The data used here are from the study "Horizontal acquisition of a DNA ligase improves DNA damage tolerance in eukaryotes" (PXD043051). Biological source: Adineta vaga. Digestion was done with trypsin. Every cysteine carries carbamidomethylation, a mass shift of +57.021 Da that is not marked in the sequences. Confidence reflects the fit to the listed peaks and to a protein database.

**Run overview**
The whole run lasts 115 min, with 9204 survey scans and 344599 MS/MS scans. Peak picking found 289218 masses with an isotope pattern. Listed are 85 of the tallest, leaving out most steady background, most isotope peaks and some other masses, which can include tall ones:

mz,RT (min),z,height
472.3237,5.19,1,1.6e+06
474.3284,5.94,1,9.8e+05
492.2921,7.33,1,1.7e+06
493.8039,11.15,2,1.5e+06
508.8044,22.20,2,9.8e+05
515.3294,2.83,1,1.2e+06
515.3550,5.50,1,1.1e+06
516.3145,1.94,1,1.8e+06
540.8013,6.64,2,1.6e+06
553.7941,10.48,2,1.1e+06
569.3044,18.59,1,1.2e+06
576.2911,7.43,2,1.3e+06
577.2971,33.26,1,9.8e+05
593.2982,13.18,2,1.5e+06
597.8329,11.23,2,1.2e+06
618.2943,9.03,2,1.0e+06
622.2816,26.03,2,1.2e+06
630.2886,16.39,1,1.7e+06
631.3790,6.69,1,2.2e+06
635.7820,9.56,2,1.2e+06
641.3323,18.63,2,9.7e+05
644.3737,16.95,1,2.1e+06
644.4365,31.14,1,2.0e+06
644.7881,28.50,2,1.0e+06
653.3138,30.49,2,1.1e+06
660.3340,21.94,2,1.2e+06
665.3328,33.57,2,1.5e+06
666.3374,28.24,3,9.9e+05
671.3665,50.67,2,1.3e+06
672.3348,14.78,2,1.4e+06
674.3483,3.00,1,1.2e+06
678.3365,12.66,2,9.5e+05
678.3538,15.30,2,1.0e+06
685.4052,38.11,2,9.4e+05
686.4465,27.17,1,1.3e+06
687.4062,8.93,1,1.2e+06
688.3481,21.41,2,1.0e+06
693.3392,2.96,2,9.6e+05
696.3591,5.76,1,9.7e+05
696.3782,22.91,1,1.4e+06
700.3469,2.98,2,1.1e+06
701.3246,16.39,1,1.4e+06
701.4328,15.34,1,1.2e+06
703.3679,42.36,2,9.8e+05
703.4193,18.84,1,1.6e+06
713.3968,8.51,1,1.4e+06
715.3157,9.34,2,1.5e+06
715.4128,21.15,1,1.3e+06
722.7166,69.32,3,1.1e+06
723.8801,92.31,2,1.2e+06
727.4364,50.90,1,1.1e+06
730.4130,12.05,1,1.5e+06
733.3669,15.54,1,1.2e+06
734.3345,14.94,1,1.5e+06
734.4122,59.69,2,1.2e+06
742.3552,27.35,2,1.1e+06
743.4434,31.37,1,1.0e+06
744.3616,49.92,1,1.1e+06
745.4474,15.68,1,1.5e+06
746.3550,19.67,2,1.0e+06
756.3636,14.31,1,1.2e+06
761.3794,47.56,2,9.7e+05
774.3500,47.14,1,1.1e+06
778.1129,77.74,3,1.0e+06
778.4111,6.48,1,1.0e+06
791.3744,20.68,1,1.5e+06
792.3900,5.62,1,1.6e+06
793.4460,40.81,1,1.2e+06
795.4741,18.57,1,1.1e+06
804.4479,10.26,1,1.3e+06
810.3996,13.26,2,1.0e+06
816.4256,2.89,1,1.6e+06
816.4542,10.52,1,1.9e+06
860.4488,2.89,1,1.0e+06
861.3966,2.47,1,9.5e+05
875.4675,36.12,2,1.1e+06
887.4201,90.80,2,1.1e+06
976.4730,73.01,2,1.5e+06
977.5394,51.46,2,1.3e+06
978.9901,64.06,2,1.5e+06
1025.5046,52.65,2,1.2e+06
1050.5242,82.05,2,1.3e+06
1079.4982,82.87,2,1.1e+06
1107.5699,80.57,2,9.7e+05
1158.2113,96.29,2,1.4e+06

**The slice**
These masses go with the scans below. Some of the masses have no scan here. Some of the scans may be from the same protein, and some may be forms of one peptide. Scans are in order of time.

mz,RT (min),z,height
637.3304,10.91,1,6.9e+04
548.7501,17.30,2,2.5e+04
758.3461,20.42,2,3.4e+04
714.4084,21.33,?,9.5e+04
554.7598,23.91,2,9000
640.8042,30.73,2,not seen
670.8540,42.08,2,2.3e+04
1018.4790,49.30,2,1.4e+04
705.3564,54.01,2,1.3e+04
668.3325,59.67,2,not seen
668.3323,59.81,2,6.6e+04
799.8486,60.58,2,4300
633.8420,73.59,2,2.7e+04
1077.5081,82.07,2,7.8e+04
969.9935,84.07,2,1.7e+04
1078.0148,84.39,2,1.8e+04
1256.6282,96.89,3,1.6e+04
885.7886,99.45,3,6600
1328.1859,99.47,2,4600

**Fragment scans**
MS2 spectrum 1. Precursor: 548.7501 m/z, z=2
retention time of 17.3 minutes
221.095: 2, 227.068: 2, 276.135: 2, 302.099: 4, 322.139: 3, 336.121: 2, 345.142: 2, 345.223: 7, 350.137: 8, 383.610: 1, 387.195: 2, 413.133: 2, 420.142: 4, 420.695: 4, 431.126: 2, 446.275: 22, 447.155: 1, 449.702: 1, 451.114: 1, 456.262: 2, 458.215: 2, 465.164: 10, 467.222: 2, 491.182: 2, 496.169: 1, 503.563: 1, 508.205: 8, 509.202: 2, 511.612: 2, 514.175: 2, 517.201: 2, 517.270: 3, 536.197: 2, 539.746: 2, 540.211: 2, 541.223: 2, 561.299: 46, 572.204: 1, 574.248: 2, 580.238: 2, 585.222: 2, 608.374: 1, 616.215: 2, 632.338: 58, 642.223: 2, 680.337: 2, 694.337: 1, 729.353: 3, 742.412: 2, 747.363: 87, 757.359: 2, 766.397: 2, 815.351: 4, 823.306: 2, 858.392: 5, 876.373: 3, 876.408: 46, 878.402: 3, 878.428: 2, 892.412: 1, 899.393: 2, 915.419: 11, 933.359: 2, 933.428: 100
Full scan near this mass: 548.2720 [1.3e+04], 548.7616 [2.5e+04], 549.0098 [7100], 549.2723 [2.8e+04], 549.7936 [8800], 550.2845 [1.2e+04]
What it could be:
#1 YGEDADTAVR, probability 0.99
Protein: a variant or close relative of RRM domain-containing protein (XAT740_LOCUS23597, A0A814WK65, Adineta ricciae)
Fragment matches: b2+ (221.095); internal GED (302.099); a3+ (322.139); y3+ (345.223); b3+ (350.137); y4+ (446.275); b4-H2O+ (447.155); y9-H2O++ (458.215); b4+ (465.164); y9++ (467.222); a5+ (508.205); b5+ (536.197); precursor-H2O++ (539.746); y5+ (561.299); y6+ (632.338); y7-H2O+ (729.353); y7+ (747.363); b8+ (823.306); y8-H2O+ (858.392); y8+ (876.408); y9-H2O+ (915.419); y9+ (933.428)

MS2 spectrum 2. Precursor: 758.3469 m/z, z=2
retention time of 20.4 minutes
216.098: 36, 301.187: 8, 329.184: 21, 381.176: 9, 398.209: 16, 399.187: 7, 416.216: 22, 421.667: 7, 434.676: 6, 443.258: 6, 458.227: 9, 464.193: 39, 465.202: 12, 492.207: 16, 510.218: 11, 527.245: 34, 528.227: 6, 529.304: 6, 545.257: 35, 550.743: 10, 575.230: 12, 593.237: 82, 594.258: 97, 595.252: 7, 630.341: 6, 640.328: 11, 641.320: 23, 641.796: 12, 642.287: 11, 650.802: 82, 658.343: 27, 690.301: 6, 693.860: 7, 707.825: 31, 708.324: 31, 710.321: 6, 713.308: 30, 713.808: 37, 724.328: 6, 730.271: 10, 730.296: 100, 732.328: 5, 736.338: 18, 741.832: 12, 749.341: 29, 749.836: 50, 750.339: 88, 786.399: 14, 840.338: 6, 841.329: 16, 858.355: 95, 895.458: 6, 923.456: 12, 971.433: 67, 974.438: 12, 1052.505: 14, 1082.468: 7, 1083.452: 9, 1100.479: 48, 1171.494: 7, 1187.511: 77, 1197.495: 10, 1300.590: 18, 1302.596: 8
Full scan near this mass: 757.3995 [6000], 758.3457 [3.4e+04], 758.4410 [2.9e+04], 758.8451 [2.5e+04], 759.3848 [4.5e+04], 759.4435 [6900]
What it could be:
#1 TNISELQHECER, probability 0.99
Protein: RRM domain-containing protein (XAT740_LOCUS23597, A0A814WK65, Adineta ricciae)
Fragment matches: b2+ (216.098); a3+ (301.187); b3+ (329.184); b4-H2O+ (398.209); b4-NH3+ (399.187); b4+ (416.216); internal SELQ (458.227); y3+ (464.193); b5-H2O+ (527.245); b5-NH3+ (528.227); b5+ (545.257); y8++ (550.743); y4-H2O+ (575.230); y4+ (593.237); y9++ (594.258); b6-H2O+ (640.328); b6-NH3+ (641.320); y10-H2O++ (641.796); y10-NH3++ (642.287); y10++ (650.802); b6+ (658.343); y11++ (707.825); y11++ isotope (708.324); y5+ (730.296); precursor-H2O++ (749.341); precursor-NH3++ (749.836); precursor-NH3++ isotope (750.339); b7+ (786.399); y6-H2O+ (840.338); y6-NH3+ (841.329); y6+ (858.355); b8+ (923.456); y7+ (971.433); b9+ (1052.505); y8-H2O+ (1082.468); y8-NH3+ (1083.452); y8+ (1100.479); y9+ (1187.511); y10+ (1300.590)

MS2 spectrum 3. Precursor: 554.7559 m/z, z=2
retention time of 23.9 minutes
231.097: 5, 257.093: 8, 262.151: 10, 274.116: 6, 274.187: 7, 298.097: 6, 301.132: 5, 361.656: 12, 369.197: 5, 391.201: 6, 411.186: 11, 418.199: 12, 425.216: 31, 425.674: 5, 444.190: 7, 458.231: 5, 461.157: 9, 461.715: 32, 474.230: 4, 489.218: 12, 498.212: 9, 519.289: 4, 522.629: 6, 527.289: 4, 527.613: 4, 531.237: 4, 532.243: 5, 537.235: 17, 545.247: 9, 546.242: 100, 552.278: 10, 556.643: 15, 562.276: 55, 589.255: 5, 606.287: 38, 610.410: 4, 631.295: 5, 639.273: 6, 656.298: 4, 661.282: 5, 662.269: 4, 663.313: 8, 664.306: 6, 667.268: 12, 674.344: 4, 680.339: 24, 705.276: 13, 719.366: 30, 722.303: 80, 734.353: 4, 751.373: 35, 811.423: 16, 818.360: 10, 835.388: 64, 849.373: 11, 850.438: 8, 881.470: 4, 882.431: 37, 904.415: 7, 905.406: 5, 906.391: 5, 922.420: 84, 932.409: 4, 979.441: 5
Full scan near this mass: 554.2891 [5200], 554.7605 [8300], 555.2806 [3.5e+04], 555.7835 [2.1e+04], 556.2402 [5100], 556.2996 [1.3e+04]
What it could be:
#1 WSLCHYSR, probability 0.99
Protein: PARP-type domain-containing protein (IZO911_LOCUS25832, A0A818X0H2, Adineta steineri)
Fragment matches: y2+ (262.151); b2+ (274.116); internal CH (298.097); internal HY (301.132); y5++ (361.656); b3-H2O+ (369.197); y6++ (418.199); y3+ (425.216); internal CHY (461.157); y7++ (461.715); internal SLCH (498.212); y4-NH3+ (545.247); precursor-NH3++ (546.242); y4+ (562.276); y5-NH3+ (705.276); y5+ (722.303); y6-NH3+ (818.360); y6+ (835.388); y7-H2O+ (904.415); y7+ (922.420)

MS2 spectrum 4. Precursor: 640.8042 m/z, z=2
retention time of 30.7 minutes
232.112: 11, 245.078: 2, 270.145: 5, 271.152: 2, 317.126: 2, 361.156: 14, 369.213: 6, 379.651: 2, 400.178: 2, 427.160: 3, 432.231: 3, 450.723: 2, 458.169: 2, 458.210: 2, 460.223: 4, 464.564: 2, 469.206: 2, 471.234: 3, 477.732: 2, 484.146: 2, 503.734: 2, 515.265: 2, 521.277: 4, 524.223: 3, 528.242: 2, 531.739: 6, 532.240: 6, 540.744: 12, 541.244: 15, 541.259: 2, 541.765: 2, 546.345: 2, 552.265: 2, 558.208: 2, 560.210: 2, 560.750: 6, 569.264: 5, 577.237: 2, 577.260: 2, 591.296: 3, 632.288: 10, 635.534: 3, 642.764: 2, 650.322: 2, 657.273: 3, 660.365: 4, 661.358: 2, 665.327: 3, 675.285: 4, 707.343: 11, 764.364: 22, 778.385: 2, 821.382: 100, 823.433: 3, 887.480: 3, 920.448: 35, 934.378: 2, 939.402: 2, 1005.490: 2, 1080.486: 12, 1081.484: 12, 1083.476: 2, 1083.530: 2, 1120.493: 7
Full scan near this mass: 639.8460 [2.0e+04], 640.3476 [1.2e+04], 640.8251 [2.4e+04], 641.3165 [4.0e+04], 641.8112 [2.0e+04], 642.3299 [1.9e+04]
What it could be:
#1 SLCVGGGEGSMVK, probability 0.99
Protein: PARP-type domain-containing protein (IZO911_LOCUS25832, A0A818X0H2, Adineta steineri)
Fragment matches: internal CVG (317.126); b3+ (361.156); a4+ (432.231); b4+ (460.223); y5+ (521.277); y11-H2O++ (531.739); y11-H2O++ isotope (532.240); y11++ (540.744); y11++ isotope (541.244); precursor-NH3++ (632.288); y6+ (650.322); y7+ (707.343); y8+ (764.364); y9+ (821.382); y10+ (920.448); y11+ (1080.486); y11+ isotope (1081.484)

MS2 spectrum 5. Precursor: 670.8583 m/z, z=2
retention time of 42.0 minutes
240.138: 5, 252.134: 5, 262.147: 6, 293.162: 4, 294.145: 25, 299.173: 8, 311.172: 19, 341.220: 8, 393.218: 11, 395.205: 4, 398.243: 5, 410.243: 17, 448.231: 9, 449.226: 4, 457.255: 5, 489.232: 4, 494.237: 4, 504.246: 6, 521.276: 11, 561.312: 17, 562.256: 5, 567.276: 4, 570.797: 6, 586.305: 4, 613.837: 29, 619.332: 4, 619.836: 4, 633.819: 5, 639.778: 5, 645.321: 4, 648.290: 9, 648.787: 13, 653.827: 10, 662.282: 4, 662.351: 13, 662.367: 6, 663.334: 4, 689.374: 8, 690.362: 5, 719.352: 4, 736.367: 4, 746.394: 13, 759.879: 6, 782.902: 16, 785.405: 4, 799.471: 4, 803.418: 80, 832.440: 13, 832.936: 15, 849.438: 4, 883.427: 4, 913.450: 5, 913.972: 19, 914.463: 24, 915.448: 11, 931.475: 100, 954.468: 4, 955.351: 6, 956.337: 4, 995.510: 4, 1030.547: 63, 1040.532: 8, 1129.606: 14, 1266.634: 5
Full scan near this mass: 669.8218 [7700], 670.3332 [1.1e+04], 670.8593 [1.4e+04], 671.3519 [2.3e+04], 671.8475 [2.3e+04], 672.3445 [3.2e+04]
What it could be:
#1 NPVVQGGQLWSR, probability 0.99
Protein: PARP-type domain-containing protein (IZO911_LOCUS25832, A0A818X0H2, Adineta steineri)
Fragment matches: y2+ (262.147); b3-H2O+ (293.162); b3-NH3+ (294.145); internal GQL (299.173); b3+ (311.172); b4-NH3+ (393.218); b4+ (410.243); y3+ (448.231); b5-NH3+ (521.276); y4+ (561.312); y11++ (613.837); precursor-NH3++ (662.351); y5+ (689.374); y6+ (746.394); y7-H2O+ (785.405); y7+ (803.418); y8+ (931.475); y9+ (1030.547); y10+ (1129.606)

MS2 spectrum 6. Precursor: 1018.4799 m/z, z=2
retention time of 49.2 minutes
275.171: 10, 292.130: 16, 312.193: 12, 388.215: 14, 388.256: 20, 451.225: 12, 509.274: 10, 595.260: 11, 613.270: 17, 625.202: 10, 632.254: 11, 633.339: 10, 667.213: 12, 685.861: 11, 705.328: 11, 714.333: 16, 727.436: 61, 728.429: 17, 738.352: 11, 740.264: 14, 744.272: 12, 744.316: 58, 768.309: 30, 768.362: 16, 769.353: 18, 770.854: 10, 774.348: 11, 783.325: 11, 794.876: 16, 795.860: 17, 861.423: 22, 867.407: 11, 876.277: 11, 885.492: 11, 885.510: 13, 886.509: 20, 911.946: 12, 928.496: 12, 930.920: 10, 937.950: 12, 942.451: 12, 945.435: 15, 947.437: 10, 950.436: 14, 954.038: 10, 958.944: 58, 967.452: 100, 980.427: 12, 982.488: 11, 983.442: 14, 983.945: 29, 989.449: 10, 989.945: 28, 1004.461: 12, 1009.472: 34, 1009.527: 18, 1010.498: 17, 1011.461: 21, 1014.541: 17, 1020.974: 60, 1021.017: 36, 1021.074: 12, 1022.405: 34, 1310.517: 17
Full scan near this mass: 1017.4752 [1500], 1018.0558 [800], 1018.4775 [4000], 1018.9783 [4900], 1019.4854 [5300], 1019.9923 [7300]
What it could be: no peptide assigned

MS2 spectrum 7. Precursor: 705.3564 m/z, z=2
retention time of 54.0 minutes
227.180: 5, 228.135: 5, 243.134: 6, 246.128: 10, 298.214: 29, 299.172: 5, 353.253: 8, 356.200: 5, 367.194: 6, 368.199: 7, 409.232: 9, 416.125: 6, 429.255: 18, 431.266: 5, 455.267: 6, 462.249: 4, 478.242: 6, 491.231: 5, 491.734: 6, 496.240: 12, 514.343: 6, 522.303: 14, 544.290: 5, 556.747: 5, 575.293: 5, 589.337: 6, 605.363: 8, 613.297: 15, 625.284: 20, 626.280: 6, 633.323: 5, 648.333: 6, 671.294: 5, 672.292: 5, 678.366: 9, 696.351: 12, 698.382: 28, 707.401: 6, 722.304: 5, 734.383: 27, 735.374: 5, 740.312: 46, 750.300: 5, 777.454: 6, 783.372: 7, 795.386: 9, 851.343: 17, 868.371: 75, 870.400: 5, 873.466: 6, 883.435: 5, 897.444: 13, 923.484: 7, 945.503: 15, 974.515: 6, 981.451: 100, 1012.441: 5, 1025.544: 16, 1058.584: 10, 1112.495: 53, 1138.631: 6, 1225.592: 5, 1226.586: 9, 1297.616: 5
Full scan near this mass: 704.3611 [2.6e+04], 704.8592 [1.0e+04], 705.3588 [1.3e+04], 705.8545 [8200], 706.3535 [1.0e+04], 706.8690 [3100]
What it could be:
#1 LALMLQDEEGYK, probability 0.80
#2 IALMLQDEEGYK, probability 0.15
The sequence fits with Ile and with Leu.
Protein: PARP-type domain-containing protein (IZO911_LOCUS25832, A0A818X0H2, Adineta steineri)
Fragment matches, taking the likeliest candidate: b3+ (298.214); y3+ (367.194); b4+ (429.255); y8++ (491.231); y4+ (496.240); y9++ (556.747); y10++ (613.297); y5+ (625.284); precursor-H2O++ (696.351); y6-H2O+ (722.304); y6+ (740.312); y7-NH3+ (851.343); y7+ (868.371); b8-NH3+ (897.444); y8+ (981.451); y9+ (1112.495); y10+ (1225.592)

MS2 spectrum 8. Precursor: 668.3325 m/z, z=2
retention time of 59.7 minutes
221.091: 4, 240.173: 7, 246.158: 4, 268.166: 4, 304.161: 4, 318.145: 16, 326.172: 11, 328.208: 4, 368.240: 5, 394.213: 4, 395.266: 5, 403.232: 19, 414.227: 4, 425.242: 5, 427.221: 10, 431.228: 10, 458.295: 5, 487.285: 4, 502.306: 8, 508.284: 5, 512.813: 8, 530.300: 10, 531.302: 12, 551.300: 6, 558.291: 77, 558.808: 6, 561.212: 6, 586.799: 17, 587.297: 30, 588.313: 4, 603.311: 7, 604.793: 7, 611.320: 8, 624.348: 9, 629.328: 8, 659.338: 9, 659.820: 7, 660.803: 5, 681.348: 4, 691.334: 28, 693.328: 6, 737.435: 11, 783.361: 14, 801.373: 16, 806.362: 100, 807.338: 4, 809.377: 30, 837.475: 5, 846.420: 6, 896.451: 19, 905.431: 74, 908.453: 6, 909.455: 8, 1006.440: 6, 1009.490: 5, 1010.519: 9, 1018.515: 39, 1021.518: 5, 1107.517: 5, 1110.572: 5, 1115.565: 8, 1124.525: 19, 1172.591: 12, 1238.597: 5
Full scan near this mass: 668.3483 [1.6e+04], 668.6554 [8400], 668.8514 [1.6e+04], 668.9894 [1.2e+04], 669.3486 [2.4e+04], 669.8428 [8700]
What it could be:
#1 YGPLVDCWVAR, probability 0.99
Protein: RRM domain-containing protein (XAT740_LOCUS23597, A0A814WK65, Adineta ricciae)
Fragment matches: b2+ (221.091); y2+ (246.158); internal GPL (268.166); b3+ (318.145); a4+ (403.232); internal PLVD (425.242); b4+ (431.228); a5+ (502.306); b5+ (530.300); y4+ (531.302); y9++ (558.291); internal VDCW (561.212); y10++ (586.799); precursor-NH3++ (659.820); y5+ (691.334); y6+ (806.362); y7+ (905.431); y8+ (1018.515); y9+ (1115.565); y10+ (1172.591)

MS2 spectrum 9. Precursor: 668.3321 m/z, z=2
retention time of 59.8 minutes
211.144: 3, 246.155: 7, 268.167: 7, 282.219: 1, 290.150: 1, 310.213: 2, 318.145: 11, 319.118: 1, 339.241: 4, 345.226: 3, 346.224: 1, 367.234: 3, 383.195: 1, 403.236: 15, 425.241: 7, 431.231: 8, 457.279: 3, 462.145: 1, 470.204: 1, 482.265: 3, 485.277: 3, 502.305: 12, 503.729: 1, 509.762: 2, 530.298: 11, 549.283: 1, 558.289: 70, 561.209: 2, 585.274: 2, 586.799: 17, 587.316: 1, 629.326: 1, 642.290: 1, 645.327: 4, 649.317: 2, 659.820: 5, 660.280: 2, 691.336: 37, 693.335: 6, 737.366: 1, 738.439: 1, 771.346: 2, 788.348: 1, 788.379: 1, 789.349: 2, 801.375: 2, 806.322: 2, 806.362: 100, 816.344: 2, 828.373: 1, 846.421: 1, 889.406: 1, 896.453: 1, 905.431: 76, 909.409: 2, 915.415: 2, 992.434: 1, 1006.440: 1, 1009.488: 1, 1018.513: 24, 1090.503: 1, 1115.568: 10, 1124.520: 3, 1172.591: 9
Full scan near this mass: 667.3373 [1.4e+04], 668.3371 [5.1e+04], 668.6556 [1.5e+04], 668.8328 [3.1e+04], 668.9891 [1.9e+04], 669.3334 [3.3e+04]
Same precursor as scan 8 and at about the same time. The peaks in common include that scan's y5+, y6+, y7+, y8+, y9+, y9++, y10+ and y10++.
What it could be:
#1 YGPLVDCWVAR, probability 0.99
Protein: RRM domain-containing protein (XAT740_LOCUS23597, A0A814WK65, Adineta ricciae)
Fragment matches: internal PL (211.144); y2+ (246.155); internal GPL (268.167); a3+ (290.150); internal PLV (310.213); b3+ (318.145); y3+ (345.226); internal GPLV (367.234); a4+ (403.236); internal PLVD (425.241); b4+ (431.231); internal DCW (462.145); a5+ (502.305); y8++ (509.762); b5+ (530.298); y9-H2O++ (549.283); y9++ (558.289); internal VDCW (561.209); internal PLVDC (585.274); y10++ (586.799); b6+ (645.327); precursor-NH3++ (659.820); y5+ (691.336); internal PLVDCW (771.346); y6-H2O+ (788.348); y6+ (806.362); y7+ (905.431); y8+ (1018.513); b9+ (1090.503); y9+ (1115.568); y10+ (1172.591)

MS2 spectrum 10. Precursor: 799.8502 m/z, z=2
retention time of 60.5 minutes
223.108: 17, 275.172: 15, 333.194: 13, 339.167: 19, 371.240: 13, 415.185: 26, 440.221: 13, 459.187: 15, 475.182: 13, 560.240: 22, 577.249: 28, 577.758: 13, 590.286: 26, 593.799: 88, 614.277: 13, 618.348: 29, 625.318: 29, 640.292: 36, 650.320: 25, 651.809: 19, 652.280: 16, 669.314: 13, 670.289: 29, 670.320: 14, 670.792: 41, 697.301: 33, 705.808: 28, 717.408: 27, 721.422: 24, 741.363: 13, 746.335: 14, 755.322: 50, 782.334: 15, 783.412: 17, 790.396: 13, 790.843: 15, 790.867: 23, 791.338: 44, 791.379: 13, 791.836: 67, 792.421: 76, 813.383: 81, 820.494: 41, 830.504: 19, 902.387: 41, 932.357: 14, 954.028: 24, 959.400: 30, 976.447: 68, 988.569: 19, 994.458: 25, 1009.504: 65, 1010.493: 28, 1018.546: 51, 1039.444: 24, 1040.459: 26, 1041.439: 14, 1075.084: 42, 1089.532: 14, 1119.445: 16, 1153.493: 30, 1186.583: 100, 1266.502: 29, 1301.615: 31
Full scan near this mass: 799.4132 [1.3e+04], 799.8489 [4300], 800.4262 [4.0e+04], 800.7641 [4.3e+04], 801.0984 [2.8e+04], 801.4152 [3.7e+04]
What it could be:
#1 STAWNHFDCFWK, probability 0.99
Protein: a variant or close relative of PARP-type domain-containing protein (IZO911_LOCUS25832, A0A818X0H2, Adineta steineri)
Fragment matches: y2+ (333.194); b5+ (560.240); y8++ (577.249); y4+ (640.292); a6+ (669.314); y9++ (670.289); y9++ isotope (670.792); b6+ (697.301); y10++ (705.808); y5+ (755.322); precursor-H2O++ (790.843); precursor-NH3++ (791.338); precursor-NH3++ isotope (791.836); y6+ (902.387); b8+ (959.400); y7+ (1039.444); b9+ (1119.445); y8+ (1153.493); b10+ (1266.502)

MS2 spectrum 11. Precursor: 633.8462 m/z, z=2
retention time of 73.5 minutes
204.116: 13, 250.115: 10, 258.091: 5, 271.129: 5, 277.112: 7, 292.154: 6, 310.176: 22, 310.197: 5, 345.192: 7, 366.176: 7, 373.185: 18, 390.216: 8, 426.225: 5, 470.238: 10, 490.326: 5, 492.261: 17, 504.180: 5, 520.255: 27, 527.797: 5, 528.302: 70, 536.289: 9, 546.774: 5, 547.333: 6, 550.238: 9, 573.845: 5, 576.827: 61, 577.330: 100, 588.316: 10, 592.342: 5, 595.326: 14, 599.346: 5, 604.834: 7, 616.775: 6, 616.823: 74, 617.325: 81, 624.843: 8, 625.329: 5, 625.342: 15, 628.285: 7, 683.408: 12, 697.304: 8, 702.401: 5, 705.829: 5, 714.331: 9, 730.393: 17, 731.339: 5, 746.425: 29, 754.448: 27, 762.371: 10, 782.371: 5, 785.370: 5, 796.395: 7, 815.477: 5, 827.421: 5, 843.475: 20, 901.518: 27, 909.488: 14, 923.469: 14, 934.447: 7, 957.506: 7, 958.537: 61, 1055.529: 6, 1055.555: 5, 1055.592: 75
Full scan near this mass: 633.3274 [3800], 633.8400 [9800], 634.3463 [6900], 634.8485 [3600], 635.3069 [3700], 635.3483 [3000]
What it could be:
#1 NPPGFAFILYK, probability 0.99
Protein: RRM domain-containing protein (XAT740_LOCUS23597, A0A814WK65, Adineta ricciae)
Fragment matches: y2+ (310.176); b4+ (366.176); internal PGFA (373.185); internal PPGFA (470.238); internal PGFAF (520.255); y9++ (528.302); y10++ (576.827); precursor-H2O++ (624.843); precursor-NH3++ (625.329); y5+ (683.408); b7-NH3+ (714.331); b7+ (731.339); y6+ (754.448); b8-NH3+ (827.421); y7+ (901.518); b9+ (957.506); y8+ (958.537); y9+ (1055.592)

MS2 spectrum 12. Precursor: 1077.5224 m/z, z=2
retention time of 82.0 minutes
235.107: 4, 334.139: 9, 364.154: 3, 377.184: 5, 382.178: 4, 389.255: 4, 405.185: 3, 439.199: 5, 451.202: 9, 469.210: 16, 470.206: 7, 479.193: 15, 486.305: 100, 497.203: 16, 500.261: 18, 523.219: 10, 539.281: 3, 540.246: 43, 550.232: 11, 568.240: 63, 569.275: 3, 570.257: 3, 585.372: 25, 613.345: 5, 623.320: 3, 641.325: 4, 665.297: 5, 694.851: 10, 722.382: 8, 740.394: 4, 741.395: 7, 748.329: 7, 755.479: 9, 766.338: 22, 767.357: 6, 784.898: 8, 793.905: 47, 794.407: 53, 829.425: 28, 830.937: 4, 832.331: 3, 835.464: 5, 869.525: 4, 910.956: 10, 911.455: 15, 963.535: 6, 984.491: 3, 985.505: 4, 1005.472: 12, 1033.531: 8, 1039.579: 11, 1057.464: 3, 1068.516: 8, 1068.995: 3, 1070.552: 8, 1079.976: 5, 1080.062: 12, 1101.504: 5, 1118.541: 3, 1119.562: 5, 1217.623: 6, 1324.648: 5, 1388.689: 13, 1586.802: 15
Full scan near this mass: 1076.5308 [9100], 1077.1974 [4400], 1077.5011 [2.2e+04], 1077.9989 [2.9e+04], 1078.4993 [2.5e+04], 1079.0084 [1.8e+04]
What it could be:
#1 EGFYAPTPDFCNGIVPLTR, probability 0.99
Protein: a variant or close relative of PARP-type domain-containing protein (IZO911_LOCUS25832, A0A818X0H2, Adineta steineri)
Fragment matches: internal YA (235.107); b3+ (334.139); internal FYA (382.178); y3+ (389.255); internal GFYA (439.199); a4+ (469.210); b4-H2O+ (479.193); y4+ (486.305); b4+ (497.203); a5+ (540.246); b5-H2O+ (550.232); b5+ (568.240); y5+ (585.372); b6+ (665.297); y12++ (694.851); b7-H2O+ (748.329); y7+ (755.479); b7+ (766.338); y14-H2O++ (784.898); y14++ (793.905); y14++ isotope (794.407); y15++ (829.425); y8+ (869.525); y16++ (910.956); y16++ isotope (911.455); y17++ (984.491); precursor-H2O++ (1068.516); y12+ (1388.689); y14+ (1586.802)

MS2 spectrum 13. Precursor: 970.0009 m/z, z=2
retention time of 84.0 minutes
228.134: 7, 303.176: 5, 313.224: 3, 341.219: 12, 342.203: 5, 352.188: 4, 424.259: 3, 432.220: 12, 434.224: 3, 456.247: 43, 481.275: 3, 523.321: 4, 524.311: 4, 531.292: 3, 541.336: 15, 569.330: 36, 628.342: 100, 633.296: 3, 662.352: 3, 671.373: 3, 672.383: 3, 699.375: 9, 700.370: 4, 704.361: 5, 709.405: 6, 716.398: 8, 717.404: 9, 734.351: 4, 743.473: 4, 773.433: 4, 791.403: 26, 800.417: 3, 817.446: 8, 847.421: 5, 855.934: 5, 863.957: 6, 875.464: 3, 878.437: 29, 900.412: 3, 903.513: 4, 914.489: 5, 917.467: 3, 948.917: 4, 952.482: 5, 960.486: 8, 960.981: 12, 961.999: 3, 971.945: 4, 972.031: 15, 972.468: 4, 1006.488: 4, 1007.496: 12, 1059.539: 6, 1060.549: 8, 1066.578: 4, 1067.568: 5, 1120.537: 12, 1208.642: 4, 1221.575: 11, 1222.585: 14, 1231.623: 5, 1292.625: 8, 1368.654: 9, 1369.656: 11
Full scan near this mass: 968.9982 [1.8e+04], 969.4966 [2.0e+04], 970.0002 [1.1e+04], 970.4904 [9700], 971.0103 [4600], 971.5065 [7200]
What it could be:
#1 NLLEIFSNQSYPVEQR as its M+2 isotope, probability 0.99
Protein: Uncharacterized protein (XAT740_LOCUS41784, A0A815VVK6, Adineta ricciae)
Fragment matches: b2+ (228.134); y2+ (303.176); a3+ (313.224); b3+ (341.219); y3+ (432.220); y4+ (531.292); y5+ (628.342); y6+ (791.403); b7-NH3+ (800.417); b7+ (817.446); y7+ (878.437); precursor-NH3++ (960.486); precursor-NH3++ isotope (960.981); y8+ (1006.488); y8+ isotope (1007.496); b9+ (1059.539); b9+ isotope (1060.549); y9+ (1120.537); b11-NH3+ (1292.625)

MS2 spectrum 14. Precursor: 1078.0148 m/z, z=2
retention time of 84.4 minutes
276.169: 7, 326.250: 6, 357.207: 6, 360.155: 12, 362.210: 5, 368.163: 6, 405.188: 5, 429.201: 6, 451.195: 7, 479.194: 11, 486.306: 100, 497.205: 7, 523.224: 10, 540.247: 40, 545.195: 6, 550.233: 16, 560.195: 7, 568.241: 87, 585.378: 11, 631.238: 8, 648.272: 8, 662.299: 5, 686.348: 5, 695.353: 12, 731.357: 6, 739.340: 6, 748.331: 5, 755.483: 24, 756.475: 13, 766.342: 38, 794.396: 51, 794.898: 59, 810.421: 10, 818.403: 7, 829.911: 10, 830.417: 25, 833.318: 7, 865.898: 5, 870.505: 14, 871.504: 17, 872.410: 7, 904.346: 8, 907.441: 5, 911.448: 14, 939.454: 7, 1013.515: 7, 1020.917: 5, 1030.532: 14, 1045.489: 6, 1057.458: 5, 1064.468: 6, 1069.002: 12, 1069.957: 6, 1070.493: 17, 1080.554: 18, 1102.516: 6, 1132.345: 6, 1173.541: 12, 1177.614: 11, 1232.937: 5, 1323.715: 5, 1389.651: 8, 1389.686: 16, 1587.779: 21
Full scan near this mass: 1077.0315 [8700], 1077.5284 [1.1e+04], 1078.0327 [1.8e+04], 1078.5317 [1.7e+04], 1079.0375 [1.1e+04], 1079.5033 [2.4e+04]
Relative to scan 12, the neutral mass is about 0.98 Da heavier. Recurring here: scan 12's b4+, b5+, b7+, y4+, y5+ and y7+. Moved by the same mass, divided by the ion's charge: that scan's y8+ to 870.505, y12+ to 1389.686, y12++ to 695.353, y14+ to 1587.779, y14++ to 794.396.
What it could be:
#1 EGFYAPTPDFCN[Deamidated]GIVPLTR, probability 0.95
Protein: a variant or close relative of PARP-type domain-containing protein (IZO911_LOCUS25832, A0A818X0H2, Adineta steineri)
Fragment matches: y2+ (276.169); internal PDF (360.155); internal GFY (368.163); b4-H2O+ (479.194); y4+ (486.306); b4+ (497.205); a5+ (540.247); b5-H2O+ (550.233); b5+ (568.241); y5+ (585.378); y12-H2O++ (686.348); y12++ (695.353); b7-H2O+ (748.331); y7+ (755.483); b7+ (766.342); y14++ (794.396); y14++ isotope (794.898); y15++ (829.911); y8+ (870.505); y16++ (911.448); y9-NH3+ (1013.515); y9+ (1030.532); precursor-H2O++ (1069.002); y10+ (1177.614); y12+ (1389.686); y14+ (1587.779)

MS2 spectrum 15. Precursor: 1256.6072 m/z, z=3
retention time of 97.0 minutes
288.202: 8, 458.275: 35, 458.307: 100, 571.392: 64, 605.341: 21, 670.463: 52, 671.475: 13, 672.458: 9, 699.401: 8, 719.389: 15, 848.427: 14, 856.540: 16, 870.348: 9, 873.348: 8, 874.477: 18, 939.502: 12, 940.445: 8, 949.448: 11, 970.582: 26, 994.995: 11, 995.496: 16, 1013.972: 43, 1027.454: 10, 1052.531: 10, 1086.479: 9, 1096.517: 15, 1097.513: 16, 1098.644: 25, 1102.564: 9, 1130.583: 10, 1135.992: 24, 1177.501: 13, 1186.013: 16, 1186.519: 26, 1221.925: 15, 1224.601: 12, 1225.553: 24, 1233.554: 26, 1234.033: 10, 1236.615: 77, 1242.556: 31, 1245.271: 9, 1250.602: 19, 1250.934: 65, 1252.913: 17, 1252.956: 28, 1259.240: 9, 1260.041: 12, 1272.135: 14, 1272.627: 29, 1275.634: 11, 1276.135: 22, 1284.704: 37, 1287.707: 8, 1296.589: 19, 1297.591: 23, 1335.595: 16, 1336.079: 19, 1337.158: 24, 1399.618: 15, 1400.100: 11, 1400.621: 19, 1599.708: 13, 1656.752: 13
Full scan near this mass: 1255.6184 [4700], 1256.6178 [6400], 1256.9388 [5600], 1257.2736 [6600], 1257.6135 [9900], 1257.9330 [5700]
What it could be:
#1 SGDYFYHLIEAPDGTLNCDTTLGEQNWVLGLLR, probability 0.99
Protein: PARP-type domain-containing protein (IZO911_LOCUS25832, A0A818X0H2, Adineta steineri)
Fragment matches: y2+ (288.202); y4+ (458.307); y5+ (571.392); y10-H2O++ (605.341); y6+ (670.463); y12++ (699.401); y7+ (856.540); b7+ (870.348); y8+ (970.582); y17++ (994.995); y17++ isotope (995.496); b18++ (1027.454); b9+ (1096.517); b9+ isotope (1097.513); y9+ (1098.644); y20++ (1130.583); b21-NH3++ (1177.501); b21++ (1186.013); b21++ isotope (1186.519); b10+ (1225.553); b22-H2O++ (1233.554); b22-NH3++ (1234.033); y22++ (1236.615); b22++ (1242.556); precursor-H2O+++ (1250.602); precursor-NH3+++ (1250.934); y23++ (1272.135); y23++ isotope (1272.627); y11+ (1284.704); b11+ (1296.589); b11+ isotope (1297.591); b24++ (1335.595); b25++ (1399.618)

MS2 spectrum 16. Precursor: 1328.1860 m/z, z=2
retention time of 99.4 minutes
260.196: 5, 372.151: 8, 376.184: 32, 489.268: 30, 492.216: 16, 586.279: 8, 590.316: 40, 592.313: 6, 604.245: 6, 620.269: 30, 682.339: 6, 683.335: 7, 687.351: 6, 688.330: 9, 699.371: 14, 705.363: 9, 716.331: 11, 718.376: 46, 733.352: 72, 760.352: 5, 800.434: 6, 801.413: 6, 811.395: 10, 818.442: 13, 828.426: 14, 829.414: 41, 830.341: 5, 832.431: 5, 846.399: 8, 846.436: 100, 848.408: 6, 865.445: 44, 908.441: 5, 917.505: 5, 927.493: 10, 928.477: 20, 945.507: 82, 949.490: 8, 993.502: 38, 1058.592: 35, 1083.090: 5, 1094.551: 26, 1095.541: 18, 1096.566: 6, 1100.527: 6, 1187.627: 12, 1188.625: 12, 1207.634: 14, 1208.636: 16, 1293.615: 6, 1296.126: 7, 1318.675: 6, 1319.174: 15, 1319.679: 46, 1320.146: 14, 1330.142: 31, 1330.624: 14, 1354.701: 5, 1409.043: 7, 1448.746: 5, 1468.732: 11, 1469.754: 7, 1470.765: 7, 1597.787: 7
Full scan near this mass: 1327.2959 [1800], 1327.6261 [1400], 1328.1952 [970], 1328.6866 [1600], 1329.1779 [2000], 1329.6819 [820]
What it could be:
#1 FTNEQLIVLENFVDQLYALDDR, probability 0.85
Protein: Uncharacterized protein (XAT740_LOCUS41784, A0A815VVK6, Adineta ricciae)
Fragment matches: internal NEQ (372.151); b4+ (492.216); b5+ (620.269); a6+ (705.363); b6-NH3+ (716.331); b6+ (733.352); a7+ (818.442); b7-H2O+ (828.426); b7-NH3+ (829.414); b7+ (846.436); y7+ (865.445); b8-H2O+ (927.493); b8-NH3+ (928.477); b8+ (945.507); y8+ (993.502); b9+ (1058.592); b10+ (1187.627); b10+ isotope (1188.625); precursor-H2O++ (1319.174); b12+ (1448.746)

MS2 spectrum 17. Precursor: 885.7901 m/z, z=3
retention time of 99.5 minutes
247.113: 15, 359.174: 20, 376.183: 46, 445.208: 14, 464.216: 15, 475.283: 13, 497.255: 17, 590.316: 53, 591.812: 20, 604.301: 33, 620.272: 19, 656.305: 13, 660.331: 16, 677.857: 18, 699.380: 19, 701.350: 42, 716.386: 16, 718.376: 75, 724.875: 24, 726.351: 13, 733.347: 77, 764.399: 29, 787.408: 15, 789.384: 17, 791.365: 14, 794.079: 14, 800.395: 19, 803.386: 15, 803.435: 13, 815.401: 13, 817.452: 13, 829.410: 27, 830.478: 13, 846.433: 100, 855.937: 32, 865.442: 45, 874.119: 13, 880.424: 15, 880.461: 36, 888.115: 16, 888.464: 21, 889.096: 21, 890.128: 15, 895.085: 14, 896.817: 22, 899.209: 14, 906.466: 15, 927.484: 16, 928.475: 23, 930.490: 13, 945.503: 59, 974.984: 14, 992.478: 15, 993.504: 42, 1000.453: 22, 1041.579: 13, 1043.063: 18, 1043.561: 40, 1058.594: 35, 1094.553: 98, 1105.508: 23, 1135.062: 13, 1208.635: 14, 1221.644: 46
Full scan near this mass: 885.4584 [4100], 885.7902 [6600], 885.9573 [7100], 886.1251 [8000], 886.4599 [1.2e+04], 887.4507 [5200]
Same neutral mass as scan 16, at another charge and at about the same time. Shared peaks include scan 16's b5+, b6+, b7+, b8+, b9+, y7+ and y8+.
What it could be:
#1 FTNEQLIVLENFVDQLYALDDR, probability 0.80
#2 FTNEQLIVLENFVNQLYALDDR as its M+1 isotope, probability 0.10
The evidence is split between these peptides.
Protein: Uncharacterized protein (XAT740_LOCUS41784, A0A815VVK6, Adineta ricciae), if the peptide is right
Fragment matches, taking the likeliest candidate: y8++ (497.255); y10++ (604.301); b5+ (620.272); y12-NH3++ (726.351); b6+ (733.347); b7-NH3+ (829.410); b7+ (846.433); y14++ (855.937); y7+ (865.442); b8-H2O+ (927.484); b8-NH3+ (928.475); b8+ (945.503); y8+ (993.504); b9-NH3+ (1041.579); b9+ (1058.594)

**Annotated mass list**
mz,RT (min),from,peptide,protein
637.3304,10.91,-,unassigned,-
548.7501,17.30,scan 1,YGEDADTAVR,a variant or close relative of RRM domain-containing protein (A0A814WK65)
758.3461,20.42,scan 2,TNISELQHECER,RRM domain-containing protein (A0A814WK65)
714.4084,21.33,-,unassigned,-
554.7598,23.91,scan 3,WSLCHYSR,PARP-type domain-containing protein (A0A818X0H2)
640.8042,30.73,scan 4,SLCVGGGEGSMVK,PARP-type domain-containing protein (A0A818X0H2)
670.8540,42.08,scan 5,NPVVQGGQLWSR,PARP-type domain-containing protein (A0A818X0H2)
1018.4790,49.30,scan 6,unassigned,-
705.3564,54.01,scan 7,LALMLQDEEGYK (I or L uncertain),PARP-type domain-containing protein (A0A818X0H2)
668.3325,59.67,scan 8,YGPLVDCWVAR,RRM domain-containing protein (A0A814WK65)
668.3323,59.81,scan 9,YGPLVDCWVAR,RRM domain-containing protein (A0A814WK65)
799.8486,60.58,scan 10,STAWNHFDCFWK,a variant or close relative of PARP-type domain-containing protein (A0A818X0H2)
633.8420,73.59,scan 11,NPPGFAFILYK,RRM domain-containing protein (A0A814WK65)
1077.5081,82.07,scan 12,EGFYAPTPDFCNGIVPLTR,a variant or close relative of PARP-type domain-containing protein (A0A818X0H2)
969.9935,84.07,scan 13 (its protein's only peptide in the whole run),NLLEIFSNQSYPVEQR as its M+2 isotope,Uncharacterized protein (A0A815VVK6) (rests on one peptide)
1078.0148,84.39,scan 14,EGFYAPTPDFCN[Deamidated]GIVPLTR,a variant or close relative of PARP-type domain-containing protein (A0A818X0H2)
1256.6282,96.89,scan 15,SGDYFYHLIEAPDGTLNCDTTLGEQNWVLGLLR,PARP-type domain-containing protein (A0A818X0H2)
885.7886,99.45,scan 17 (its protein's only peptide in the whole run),FTNEQLIVLENFVDQLYALDDR (uncertain),"Uncharacterized protein (A0A815VVK6), if the peptide is right (rests on one peptide)"
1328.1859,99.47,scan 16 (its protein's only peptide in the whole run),FTNEQLIVLENFVDQLYALDDR,Uncharacterized protein (A0A815VVK6) (rests on one peptide)

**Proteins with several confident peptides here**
- Scans 1, 2, 8, 9 and 11: 4 peptides of RRM domain-containing protein (XAT740_LOCUS23597, A0A814WK65, Adineta ricciae) or of its close relatives.
- Scans 3, 4, 5, 7, 10, 12, 14 and 15: 7 peptides of PARP-type domain-containing protein (IZO911_LOCUS25832, A0A818X0H2, Adineta steineri) or of its close relatives.
- Scans 13 and 16: 2 peptides of Uncharacterized protein (XAT740_LOCUS41784, A0A815VVK6, Adineta ricciae). These scans cover residues 62-77 and 480-501 of its 1122 residues. Scan 17 may belong here too.